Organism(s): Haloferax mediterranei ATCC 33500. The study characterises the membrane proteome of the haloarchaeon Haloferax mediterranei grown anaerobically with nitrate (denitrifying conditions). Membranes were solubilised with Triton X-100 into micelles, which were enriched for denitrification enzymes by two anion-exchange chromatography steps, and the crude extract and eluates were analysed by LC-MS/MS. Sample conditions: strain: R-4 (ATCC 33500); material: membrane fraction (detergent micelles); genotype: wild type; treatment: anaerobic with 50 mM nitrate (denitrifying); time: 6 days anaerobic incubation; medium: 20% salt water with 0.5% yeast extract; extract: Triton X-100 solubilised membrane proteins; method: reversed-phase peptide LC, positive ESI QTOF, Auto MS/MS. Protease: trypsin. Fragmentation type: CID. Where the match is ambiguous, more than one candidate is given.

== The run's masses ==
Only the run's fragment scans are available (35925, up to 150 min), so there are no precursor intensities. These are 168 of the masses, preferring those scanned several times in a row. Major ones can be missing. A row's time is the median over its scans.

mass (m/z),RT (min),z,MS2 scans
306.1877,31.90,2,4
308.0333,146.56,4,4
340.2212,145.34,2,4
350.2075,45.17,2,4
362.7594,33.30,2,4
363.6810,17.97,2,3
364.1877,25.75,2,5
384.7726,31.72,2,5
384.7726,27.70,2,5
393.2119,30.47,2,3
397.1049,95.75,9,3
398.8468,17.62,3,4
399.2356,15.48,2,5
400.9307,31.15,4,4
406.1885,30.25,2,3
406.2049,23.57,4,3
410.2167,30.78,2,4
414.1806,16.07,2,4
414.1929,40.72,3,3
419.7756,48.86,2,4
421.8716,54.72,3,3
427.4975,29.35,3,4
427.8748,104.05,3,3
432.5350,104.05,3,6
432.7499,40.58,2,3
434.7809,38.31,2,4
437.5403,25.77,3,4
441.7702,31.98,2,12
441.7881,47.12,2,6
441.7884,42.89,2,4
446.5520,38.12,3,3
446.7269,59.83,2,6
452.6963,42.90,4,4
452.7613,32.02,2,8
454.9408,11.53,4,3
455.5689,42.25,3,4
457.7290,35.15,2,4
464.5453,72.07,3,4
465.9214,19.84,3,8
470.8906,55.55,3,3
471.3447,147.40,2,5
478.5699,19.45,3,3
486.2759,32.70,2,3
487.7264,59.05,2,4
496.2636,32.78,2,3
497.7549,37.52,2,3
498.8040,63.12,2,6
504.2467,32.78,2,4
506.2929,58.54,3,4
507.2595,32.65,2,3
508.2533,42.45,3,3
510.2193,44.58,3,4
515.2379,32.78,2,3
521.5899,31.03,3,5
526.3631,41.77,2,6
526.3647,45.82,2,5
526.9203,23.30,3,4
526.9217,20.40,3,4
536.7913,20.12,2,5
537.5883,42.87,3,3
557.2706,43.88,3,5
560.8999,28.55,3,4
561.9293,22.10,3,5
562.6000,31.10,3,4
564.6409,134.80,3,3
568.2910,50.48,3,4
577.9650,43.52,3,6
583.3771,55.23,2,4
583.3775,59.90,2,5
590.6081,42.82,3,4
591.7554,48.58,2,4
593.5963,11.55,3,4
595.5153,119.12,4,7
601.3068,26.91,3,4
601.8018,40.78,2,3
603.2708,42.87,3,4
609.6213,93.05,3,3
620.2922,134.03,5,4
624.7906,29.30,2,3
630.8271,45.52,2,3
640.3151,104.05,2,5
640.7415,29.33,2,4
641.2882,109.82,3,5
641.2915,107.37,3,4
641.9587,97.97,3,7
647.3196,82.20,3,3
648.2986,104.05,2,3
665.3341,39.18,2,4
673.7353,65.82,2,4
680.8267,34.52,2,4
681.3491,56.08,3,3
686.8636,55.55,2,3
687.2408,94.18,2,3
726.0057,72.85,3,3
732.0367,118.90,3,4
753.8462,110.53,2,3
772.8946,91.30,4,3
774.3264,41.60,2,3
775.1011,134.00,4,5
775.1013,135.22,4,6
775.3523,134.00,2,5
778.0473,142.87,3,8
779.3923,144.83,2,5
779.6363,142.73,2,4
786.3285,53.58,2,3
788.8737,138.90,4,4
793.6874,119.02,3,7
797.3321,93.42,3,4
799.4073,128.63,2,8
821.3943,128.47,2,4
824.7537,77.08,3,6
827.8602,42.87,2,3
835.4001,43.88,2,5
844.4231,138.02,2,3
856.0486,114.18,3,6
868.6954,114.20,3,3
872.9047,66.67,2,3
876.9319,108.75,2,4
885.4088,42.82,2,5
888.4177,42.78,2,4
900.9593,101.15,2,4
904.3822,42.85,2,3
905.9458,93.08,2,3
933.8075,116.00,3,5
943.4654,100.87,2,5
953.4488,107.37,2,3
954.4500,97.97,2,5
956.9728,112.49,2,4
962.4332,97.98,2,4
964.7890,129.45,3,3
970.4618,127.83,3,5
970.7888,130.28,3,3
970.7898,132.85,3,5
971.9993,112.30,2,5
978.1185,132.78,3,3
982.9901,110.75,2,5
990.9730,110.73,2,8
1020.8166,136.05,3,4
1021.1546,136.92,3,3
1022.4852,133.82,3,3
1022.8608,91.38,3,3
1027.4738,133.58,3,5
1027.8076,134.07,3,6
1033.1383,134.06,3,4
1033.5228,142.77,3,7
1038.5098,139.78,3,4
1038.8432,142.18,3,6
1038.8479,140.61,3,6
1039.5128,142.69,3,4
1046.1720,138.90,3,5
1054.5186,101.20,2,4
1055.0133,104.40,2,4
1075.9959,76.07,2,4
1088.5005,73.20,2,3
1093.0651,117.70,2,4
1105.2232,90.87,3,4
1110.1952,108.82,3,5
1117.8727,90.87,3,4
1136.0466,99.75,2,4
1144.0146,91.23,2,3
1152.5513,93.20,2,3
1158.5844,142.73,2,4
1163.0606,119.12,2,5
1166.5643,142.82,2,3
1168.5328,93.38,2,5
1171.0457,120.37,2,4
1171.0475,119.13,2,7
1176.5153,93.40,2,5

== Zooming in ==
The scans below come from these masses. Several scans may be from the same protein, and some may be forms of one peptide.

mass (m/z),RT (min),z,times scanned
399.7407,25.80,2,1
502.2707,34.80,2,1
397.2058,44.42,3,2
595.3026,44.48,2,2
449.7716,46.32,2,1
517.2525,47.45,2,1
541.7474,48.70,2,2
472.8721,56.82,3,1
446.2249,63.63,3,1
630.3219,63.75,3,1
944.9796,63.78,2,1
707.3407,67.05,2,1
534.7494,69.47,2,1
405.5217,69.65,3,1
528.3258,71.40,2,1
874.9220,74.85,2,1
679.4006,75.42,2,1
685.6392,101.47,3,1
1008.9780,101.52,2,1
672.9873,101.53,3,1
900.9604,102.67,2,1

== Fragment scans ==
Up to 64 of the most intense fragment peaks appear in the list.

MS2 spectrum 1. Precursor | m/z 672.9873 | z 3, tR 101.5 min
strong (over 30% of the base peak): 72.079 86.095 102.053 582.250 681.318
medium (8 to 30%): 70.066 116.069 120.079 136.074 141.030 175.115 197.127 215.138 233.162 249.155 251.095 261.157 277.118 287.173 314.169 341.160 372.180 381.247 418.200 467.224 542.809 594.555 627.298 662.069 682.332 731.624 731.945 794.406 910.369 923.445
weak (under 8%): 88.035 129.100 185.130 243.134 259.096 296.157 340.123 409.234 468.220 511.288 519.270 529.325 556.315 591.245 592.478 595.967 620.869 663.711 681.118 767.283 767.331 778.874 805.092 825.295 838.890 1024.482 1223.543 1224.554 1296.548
Assigned peaks: imm V at 72.079 | imm L/I at 86.095 | a1 at 102.053 | imm F at 120.079 | imm Y at 136.074 | a2 at 215.138 | b2 at 243.134 | int(LF) at 261.157 | b3-18 at 296.157 | b3 at 314.169 | y5(2+) at 341.160 | y3 at 467.224 | b5-18 at 556.315 | y4 at 582.250 | y5 at 681.318 | y6 at 794.406 | y7 at 923.445 | b10 at 1223.543 | b10 13C at 1224.554 | y10 at 1296.548
Match: EIALFFDEEELVDYER (99%)
From: Nucleoside diphosphate kinase (ndk, I3R868)

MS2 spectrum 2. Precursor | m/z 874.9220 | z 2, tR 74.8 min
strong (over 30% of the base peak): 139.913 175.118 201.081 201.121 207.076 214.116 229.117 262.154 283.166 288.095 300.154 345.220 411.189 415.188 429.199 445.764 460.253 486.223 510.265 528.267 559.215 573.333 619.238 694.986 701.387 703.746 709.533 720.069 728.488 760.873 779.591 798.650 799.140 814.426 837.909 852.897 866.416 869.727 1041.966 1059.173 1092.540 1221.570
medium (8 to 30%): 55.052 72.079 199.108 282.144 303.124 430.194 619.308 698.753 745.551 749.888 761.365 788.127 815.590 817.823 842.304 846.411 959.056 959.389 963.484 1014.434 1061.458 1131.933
Assigned peaks: imm V at 72.079 | y1 at 175.118 | a2 at 201.121 | b2 at 229.117 | b3-18 at 282.144 | b3 at 300.154 | y3 at 345.220 | b4-18 at 411.189 | b4 at 429.199 | y4 at 460.253 | b5-18 at 510.265 | b5 at 528.267 | y5 at 573.333 | y6 at 701.387 | y13(2+) at 760.873 | prec-17(2+) at 866.416 | y8 at 963.484 | y9 at 1092.540 | y10 at 1221.570
Match: EVAEVEEDFQLDGLR (99%)
From: Electron transfer flavoprotein beta subunit (etfB, I3R1C0)

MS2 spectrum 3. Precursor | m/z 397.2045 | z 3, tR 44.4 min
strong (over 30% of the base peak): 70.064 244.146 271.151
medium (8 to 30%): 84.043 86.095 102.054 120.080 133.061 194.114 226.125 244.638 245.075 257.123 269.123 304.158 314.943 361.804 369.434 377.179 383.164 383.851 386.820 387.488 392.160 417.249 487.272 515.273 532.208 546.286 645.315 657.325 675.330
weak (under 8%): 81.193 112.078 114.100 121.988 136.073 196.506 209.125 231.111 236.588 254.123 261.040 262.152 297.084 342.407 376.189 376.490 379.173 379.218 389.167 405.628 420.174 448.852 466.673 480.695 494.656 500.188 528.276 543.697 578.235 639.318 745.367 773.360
Assigned peaks: imm P at 70.064 | imm E-18 at 84.043 | imm L/I at 86.095 | imm E at 102.054 | imm F at 120.080 | y3(2+) at 209.125 | b2-17 at 254.123 | b2 at 271.151 | y2 at 304.158 | y3 at 417.249 | b4 at 515.273 | y4-18 at 528.276 | y4 at 546.286 | y5-18 at 657.325 | y5 at 675.330 | b6 at 773.360
Match: RNPFEEIER (99%)
From: Heat-shock protein Hsp20 (hsp20, I3R9S2)

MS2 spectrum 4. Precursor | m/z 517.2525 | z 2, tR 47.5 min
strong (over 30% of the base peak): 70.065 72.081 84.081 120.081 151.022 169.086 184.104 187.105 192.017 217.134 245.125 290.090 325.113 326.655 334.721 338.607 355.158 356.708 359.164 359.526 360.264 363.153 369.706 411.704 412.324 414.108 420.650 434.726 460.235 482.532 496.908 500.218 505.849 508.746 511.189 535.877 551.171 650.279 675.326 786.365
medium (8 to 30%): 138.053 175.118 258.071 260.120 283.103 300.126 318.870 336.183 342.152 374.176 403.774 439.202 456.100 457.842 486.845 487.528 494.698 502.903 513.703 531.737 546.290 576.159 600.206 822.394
Relative to scan 3, the neutral mass is about 156.10 Da lighter. Recurring here: scan 3's y4 and y5. Shifted by that mass: that scan's b4 to 359.164 (b3 here).
Assigned peaks: imm P at 70.065 | imm F at 120.081 | y1 at 175.118 | a2 at 184.104 | b3 at 359.164 | y6(2+) at 411.704 | y7(2+) at 460.235 | prec-17(2+) at 508.746 | y4 at 546.290 | y5 at 675.326 | y6 at 822.394
Match: NPFEEIER (98%)
From: Heat-shock protein Hsp20 (hsp20, I3R9S2)

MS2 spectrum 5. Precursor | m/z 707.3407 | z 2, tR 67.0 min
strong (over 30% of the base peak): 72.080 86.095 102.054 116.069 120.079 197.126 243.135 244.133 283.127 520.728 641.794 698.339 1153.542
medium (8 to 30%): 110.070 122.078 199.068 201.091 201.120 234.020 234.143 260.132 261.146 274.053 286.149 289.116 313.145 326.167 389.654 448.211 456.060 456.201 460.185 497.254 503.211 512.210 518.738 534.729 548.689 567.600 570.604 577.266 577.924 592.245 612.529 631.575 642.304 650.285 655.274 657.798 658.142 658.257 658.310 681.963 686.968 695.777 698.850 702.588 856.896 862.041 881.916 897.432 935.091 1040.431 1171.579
Assigned peaks: -
Match: unknown

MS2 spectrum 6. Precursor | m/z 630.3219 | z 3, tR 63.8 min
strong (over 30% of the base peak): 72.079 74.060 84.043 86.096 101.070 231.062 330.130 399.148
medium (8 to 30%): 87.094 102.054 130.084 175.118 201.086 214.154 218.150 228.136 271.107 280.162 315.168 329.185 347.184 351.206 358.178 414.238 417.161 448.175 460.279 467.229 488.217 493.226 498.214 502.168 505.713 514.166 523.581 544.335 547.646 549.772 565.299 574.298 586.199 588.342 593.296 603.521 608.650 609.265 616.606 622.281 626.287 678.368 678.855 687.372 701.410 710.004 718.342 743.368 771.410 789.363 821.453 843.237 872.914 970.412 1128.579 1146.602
Assigned peaks: imm V at 72.079 | y1(2+) at 74.060 | imm L/I at 86.096 | imm Q at 101.070 | imm E at 102.054 | y1-17 at 130.084 | int(EA) at 201.086 | y2 at 218.150 | int(VQ) at 228.136 | b2 at 231.062 | int(SVQ) at 315.168 | y3-18 at 329.185 | b3 at 330.130 | b4-18 at 399.148 | int(VSVQ) at 414.238 | b4 at 417.161 | y4 at 460.279 | b5-18 at 498.214 | y10-17(2+) at 565.299 | y5 at 588.342 | b6-18 at 626.287 | y12-18(2+) at 678.368 | y12-17(2+) at 678.855 | y12(2+) at 687.372 | y6 at 701.410 | b7 at 743.368 | y14-18(2+) at 771.410 | y15-17(2+) at 821.453 | y10-18 at 1128.579 | y10 at 1146.602
Match: DDVSVQVTDQTLQIEAK (99%)
From: Heat-shock protein Hsp20 (hsp20, I3R9S2)

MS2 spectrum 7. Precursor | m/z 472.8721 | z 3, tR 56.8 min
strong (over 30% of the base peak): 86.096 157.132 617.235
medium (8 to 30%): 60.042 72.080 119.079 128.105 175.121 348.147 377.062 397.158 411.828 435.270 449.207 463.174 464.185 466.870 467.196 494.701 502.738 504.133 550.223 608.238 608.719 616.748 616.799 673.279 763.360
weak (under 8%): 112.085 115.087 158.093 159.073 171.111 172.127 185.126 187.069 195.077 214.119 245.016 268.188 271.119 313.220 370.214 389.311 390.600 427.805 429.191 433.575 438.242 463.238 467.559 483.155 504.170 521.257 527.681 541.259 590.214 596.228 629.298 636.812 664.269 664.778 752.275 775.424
Assigned peaks: imm L/I at 86.096 | imm R-17 at 112.085 | a2 at 157.132 | y1-17 at 158.093 | y1 at 175.121 | b2 at 185.126 | b4 at 429.191 | y3 at 435.270 | prec-18(3+) at 466.870 | prec-17(3+) at 467.196 | y7(2+) at 494.701 | y8-18(2+) at 550.223 | y9-17(2+) at 608.238 | y9(2+) at 616.748 | y10-18(2+) at 664.269 | y10-17(2+) at 664.778 | y10(2+) at 673.279
Match: ALDEEEEQFLR and a calcium ion in place of two protons (+37.947 Da), position not fixed by the fragments (90%)
From: Heat-shock protein Hsp20 (hsp20, I3R9S2)

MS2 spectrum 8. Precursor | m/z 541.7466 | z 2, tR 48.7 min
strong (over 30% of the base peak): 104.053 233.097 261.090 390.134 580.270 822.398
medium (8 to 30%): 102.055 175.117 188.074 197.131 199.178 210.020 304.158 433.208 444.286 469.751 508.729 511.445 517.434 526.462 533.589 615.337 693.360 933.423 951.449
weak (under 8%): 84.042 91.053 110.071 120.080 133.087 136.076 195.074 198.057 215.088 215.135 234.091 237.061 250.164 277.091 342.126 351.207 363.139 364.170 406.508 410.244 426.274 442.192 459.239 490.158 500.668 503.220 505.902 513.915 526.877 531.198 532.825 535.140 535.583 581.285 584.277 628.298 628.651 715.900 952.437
Assigned peaks: imm E at 102.055 | imm M at 104.053 | imm F at 120.080 | y1 at 175.117 | a2 at 233.097 | b2 at 261.090 | y2 at 304.158 | b3 at 390.134 | y3 at 433.208 | b4 at 503.220 | y4 at 580.270 | y5 at 693.360 | y6 at 822.398 | y7-18 at 933.423 | y7 at 951.449
Match: MEELFEER (99%)
From: Uncharacterized protein (HFX_1000, I3R3A8)

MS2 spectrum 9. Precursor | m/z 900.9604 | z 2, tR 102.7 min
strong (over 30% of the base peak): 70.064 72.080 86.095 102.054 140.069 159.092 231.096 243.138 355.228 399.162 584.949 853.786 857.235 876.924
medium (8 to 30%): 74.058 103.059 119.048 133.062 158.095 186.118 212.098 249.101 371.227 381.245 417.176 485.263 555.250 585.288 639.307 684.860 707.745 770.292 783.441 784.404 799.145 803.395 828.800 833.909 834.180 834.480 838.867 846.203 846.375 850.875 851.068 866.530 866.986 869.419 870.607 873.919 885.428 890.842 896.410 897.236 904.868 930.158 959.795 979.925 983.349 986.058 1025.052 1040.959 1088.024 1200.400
Assigned peaks: -
Match: unassigned

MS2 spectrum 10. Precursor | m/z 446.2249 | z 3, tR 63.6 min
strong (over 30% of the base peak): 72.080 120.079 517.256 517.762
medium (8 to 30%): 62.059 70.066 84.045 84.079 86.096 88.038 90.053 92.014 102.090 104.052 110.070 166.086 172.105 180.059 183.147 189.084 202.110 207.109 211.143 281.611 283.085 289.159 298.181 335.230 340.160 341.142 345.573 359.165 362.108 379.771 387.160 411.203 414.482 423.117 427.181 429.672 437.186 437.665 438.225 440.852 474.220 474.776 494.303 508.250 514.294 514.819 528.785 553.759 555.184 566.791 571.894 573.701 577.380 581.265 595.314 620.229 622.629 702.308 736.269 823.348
Assigned peaks: imm P at 70.066 | imm V at 72.080 | imm L/I at 86.096 | imm D at 88.038 | imm H at 110.070 | imm F at 120.079 | y4 at 437.186 | y10-18(2+) at 508.250 | b5 at 514.294 | y10(2+) at 517.256 | y10(2+) 13C at 517.762 | y11(2+) at 566.791
Match: FGVPLSDALGHSH (90%)
From: Uncharacterized protein (HFX_1000, I3R3A8)

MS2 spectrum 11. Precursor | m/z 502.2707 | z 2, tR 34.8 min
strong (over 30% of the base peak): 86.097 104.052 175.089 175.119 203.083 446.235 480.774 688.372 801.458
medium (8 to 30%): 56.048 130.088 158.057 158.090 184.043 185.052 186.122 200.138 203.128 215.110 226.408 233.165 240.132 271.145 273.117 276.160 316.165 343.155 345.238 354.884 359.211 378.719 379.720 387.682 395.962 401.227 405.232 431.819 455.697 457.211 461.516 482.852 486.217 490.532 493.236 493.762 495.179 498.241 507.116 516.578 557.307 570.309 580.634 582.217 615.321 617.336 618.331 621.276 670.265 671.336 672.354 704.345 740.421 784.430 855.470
Assigned peaks: imm L/I at 86.097 | imm M at 104.052 | y1-17 at 158.090 | a2 at 175.089 | y1 at 175.119 | b2 at 203.083 | y4-17(2+) at 215.110 | b5-17(2+) at 271.145 | y2-17 at 273.117 | b3 at 316.165 | y7(2+) at 401.227 | y4 at 446.235 | prec-17(2+) at 493.762 | b6 at 615.321 | y5 at 617.336 | y6-17 at 671.336 | y6 at 688.372 | y7-17 at 784.430 | y7 at 801.458 | y8-17 at 855.470
Match: MALAK(carb)GVDR (90%)
From: Electron transfer flavoprotein beta subunit (etfB, I3R1C0)

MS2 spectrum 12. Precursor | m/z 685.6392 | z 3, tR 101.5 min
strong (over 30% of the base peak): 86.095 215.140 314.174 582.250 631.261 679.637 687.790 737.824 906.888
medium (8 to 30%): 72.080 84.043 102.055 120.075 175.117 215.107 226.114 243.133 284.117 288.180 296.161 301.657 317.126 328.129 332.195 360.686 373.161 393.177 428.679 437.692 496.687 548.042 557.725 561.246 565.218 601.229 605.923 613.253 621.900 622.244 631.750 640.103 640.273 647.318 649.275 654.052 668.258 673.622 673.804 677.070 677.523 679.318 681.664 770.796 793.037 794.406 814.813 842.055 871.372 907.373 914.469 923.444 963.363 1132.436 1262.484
Assigned peaks: imm V at 72.080 | imm E-18 at 84.043 | imm L/I at 86.095 | a1 at 102.055 | y1 at 175.117 | a2 at 215.140 | b2 at 243.133 | b3-18 at 296.161 | b3 at 314.174 | int(ALF) at 332.195 | y4-17 at 565.218 | y4 at 582.250 | prec-18(3+) at 679.637 | y6 at 794.406 | y12(2+) at 814.813 | y13(2+) at 871.372 | y14(2+) at 906.888 | y7 at 923.444 | b9 at 1132.436
Match: EIALFFDEEELVDYER and a calcium ion in place of two protons (+37.947 Da), position not fixed by the fragments (40%)
From: Nucleoside diphosphate kinase (ndk, I3R868), if the peptide is right

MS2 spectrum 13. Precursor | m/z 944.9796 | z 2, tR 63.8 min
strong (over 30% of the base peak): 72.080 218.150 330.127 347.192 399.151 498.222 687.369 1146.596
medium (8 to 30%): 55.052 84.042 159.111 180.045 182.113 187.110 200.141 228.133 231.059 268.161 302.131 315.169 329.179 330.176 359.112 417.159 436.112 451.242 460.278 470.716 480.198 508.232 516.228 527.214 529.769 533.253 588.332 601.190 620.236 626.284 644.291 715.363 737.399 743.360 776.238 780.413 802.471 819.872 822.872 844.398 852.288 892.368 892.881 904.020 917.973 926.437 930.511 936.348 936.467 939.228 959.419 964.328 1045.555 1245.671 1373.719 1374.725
The same neutral mass as scan 6, in a different charge state and at about the same time. Shared peaks include that scan's b3, b4, b7, y2, y4, y5, y10 and y12(2+).
Assigned peaks: imm V at 72.080 | y2 at 218.150 | int(VQ) at 228.133 | b2 at 231.059 | a3 at 302.131 | y3-18 at 329.179 | b3 at 330.127 | y3 at 347.192 | b4-18 at 399.151 | b4 at 417.159 | y4 at 460.278 | b5-18 at 498.222 | b5 at 516.228 | y5 at 588.332 | b6-18 at 626.284 | b6 at 644.291 | y12(2+) at 687.369 | a7 at 715.363 | b7 at 743.360 | y14(2+) at 780.413 | y7 at 802.471 | b8 at 844.398 | y8 at 930.511 | prec-17(2+) at 936.467 | b9 at 959.419 | y9 at 1045.555 | y10 at 1146.596 | y11 at 1245.671 | y12 at 1373.719 | y12 13C at 1374.725
Match: DDVSVQVTDQTLQIEAK (99%)
From: Heat-shock protein Hsp20 (hsp20, I3R9S2)

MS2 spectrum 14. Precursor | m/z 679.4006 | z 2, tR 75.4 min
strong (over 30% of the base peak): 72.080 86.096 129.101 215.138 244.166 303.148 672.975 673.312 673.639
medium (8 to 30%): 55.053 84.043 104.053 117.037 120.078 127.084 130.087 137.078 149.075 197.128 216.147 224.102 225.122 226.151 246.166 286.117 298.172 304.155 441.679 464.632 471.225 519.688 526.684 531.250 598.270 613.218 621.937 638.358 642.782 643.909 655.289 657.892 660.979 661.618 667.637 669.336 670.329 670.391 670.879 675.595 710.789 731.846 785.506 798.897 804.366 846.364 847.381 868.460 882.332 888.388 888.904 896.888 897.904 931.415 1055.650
Assigned peaks: -
Match: unknown

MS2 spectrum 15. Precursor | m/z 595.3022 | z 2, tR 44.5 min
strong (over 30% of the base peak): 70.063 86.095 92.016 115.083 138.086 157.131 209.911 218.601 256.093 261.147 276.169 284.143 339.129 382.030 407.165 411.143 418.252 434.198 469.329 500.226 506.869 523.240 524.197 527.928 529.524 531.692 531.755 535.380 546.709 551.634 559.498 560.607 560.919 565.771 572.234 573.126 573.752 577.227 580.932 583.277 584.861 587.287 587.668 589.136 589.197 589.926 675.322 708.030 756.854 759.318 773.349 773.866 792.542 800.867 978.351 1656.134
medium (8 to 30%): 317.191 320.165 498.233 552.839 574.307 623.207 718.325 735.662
Assigned peaks: imm P at 70.063 | imm L/I at 86.095 | y5 at 675.322 | b6 at 773.349
Match: RNPFEEIER (90%)
From: Heat-shock protein Hsp20 (hsp20, I3R9S2)

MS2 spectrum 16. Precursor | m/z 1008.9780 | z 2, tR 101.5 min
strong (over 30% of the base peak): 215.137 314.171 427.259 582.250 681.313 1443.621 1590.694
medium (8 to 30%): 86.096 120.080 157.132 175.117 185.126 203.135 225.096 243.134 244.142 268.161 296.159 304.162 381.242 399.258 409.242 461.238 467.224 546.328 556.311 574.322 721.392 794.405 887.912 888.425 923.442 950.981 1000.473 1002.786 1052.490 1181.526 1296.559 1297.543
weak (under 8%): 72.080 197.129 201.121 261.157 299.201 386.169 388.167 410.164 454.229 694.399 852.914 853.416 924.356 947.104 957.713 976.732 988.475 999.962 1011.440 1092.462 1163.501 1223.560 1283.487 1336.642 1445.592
Same neutral mass as scan 1, in a different charge state and at about the same time. Recurring here: that scan's b3, b10, y3, y4, y5, y6, y7 and y10.
Assigned peaks: imm V at 72.080 | imm L/I at 86.096 | imm F at 120.080 | y1 at 175.117 | a2 at 215.137 | b2 at 243.134 | b3-18 at 296.159 | y2 at 304.162 | b3 at 314.171 | a4 at 399.258 | b4-18 at 409.242 | b4 at 427.259 | y3 at 467.224 | a5 at 546.328 | b5-18 at 556.311 | b5 at 574.322 | y4 at 582.250 | y5 at 681.313 | b6 at 721.392 | y6 at 794.405 | y14(2+) at 887.912 | y7 at 923.442 | prec-18(2+) at 999.962 | prec-17(2+) at 1000.473 | y8 at 1052.490 | y9 at 1181.526 | b10 at 1223.560 | y10 at 1296.559 | b11 at 1336.642 | y11 at 1443.621 | y12 at 1590.694
Match: EIALFFDEEELVDYER (99%)
From: Nucleoside diphosphate kinase (ndk, I3R868)

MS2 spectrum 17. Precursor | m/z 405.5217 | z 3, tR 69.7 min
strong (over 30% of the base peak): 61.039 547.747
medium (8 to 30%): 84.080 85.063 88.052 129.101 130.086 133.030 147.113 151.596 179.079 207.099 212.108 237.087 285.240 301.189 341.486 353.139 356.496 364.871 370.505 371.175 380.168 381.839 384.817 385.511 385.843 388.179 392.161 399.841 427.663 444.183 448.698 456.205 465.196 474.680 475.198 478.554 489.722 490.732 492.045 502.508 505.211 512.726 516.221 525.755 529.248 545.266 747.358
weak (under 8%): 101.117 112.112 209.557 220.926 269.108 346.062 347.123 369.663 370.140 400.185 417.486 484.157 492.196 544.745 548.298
Assigned peaks: -
Match: no confident match

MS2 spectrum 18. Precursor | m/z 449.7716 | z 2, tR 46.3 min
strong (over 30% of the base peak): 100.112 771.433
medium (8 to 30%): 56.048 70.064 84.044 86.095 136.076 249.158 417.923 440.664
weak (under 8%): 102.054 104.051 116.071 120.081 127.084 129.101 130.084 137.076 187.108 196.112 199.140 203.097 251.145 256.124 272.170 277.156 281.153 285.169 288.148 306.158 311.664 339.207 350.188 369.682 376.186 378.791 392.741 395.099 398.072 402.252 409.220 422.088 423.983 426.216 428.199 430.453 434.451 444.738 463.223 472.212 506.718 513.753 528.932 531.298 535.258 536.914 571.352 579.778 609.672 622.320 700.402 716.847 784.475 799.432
Assigned peaks: -
Match: none found

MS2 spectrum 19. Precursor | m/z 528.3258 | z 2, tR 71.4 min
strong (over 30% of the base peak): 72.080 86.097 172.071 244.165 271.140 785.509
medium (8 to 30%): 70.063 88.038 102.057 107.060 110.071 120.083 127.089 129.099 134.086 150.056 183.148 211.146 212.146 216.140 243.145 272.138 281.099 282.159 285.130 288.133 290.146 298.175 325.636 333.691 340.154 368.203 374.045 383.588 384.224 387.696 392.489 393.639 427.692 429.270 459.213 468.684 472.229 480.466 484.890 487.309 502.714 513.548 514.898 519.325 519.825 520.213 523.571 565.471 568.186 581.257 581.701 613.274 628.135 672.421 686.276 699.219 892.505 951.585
Assigned peaks: imm P at 70.063 | imm V at 72.080 | imm L/I at 86.097 | b2 at 172.071 | a3 at 243.145 | y2 at 244.165 | b3 at 271.140 | b4 at 384.224 | int(LTIT) at 429.270 | prec-18(2+) at 519.325 | y6 at 672.421 | y7 at 785.509 | b9-17 at 892.505
Match: NGVLTITLPK (90%)
From: Heat-shock protein Hsp20 (hsp20, I3R9S2)

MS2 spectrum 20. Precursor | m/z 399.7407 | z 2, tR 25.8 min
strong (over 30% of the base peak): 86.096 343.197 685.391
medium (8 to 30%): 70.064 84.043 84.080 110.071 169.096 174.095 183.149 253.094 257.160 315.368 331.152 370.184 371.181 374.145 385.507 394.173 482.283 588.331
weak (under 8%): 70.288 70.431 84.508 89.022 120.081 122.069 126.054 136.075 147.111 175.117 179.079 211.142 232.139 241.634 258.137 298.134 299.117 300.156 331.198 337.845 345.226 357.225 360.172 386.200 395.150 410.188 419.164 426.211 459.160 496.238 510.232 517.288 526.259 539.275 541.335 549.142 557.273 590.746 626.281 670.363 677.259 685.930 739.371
Assigned peaks: imm P at 70.064 | imm E-18 at 84.043 | imm K-17 at 84.080 | imm L/I at 86.096 | y1 at 147.111 | int(PA) at 169.096 | a2 at 183.149 | b2 at 211.142 | y2-18 at 257.160 | y6(2+) at 343.197 | y4 at 517.288 | int(PAEIQ) at 539.275 | y5 at 588.331 | y6 at 685.391
Match: LPAEIQK (80%)
From: Heat-shock protein Hsp20 (hsp20, I3R9S2), if the peptide is right

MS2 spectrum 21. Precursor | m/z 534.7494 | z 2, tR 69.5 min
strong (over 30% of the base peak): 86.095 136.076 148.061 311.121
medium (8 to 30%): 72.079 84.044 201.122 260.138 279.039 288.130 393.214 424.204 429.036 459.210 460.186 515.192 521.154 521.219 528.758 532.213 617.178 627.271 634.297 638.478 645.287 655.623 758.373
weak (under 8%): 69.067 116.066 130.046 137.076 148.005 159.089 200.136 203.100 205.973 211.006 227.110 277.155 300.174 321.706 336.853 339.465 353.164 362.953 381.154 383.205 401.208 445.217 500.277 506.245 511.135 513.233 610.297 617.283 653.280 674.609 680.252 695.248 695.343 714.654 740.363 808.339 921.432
Assigned peaks: imm E-18 at 84.044 | imm L/I at 86.095 | imm Y at 136.076 | y1 at 148.061 | a2 at 201.122 | int(LY) at 277.155 | y2 at 311.121 | y3 at 424.204 | b4 at 459.210 | y4 at 610.297 | b5-18 at 627.271 | b5 at 645.287 | b6-18 at 740.363 | b6 at 758.373 | b7 at 921.432
Match: IDETWLYE (90%)
From: Nucleoside diphosphate kinase (ndk, I3R868)

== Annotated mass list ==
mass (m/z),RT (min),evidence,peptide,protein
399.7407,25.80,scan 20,LPAEIQK (uncertain),"hsp20, if the peptide is right"
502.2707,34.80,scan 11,MALAK(carb)GVDR,etfB
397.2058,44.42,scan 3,RNPFEEIER,hsp20
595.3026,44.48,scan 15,RNPFEEIER,hsp20
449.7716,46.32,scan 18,unknown,-
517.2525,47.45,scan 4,NPFEEIER,hsp20
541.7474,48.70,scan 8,MEELFEER,Uncharacterized protein (I3R3A8)
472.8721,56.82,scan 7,ALDEEEEQFLR with a calcium ion in place of two protons (+37.947 Da); the site is not settled,hsp20
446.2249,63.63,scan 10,FGVPLSDALGHSH,Uncharacterized protein (I3R3A8)
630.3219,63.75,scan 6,DDVSVQVTDQTLQIEAK,hsp20
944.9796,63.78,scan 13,DDVSVQVTDQTLQIEAK,hsp20
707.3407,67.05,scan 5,unknown,-
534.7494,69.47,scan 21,IDETWLYE,ndk
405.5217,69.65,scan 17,unknown,-
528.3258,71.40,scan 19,NGVLTITLPK,hsp20
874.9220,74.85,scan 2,EVAEVEEDFQLDGLR,etfB
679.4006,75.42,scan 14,unknown,-
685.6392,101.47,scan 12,EIALFFDEEELVDYER + a calcium ion in place of two protons (+37.947 Da) (site open) (only a guess),"ndk, if the peptide is right"
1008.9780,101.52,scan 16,EIALFFDEEELVDYER,ndk
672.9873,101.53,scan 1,EIALFFDEEELVDYER,ndk
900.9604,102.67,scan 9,unknown,-

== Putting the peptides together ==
- Scans 1, 16 and 21: 2 peptides of Nucleoside diphosphate kinase (ndk, I3R868). These scans cover residues 131-154 of its 154 residues. Scan 12 may belong here too.
- Scans 2 and 11: 2 peptides of Electron transfer flavoprotein beta subunit (etfB, I3R1C0). These scans cover residues 9-23 and 72-80 of its 264 residues.
- Scans 3, 4, 6, 7, 13, 15 and 19: 5 peptides of Heat-shock protein Hsp20 (hsp20, I3R9S2). These scans cover residues 4-12, 67-83, 87-97 and 126-135 of its 147 residues. Scan 20 may belong here too.
- Scans 8 and 10: 2 peptides of Uncharacterized protein (HFX_1000, I3R3A8). These scans cover residues 74-94 of its 94 residues.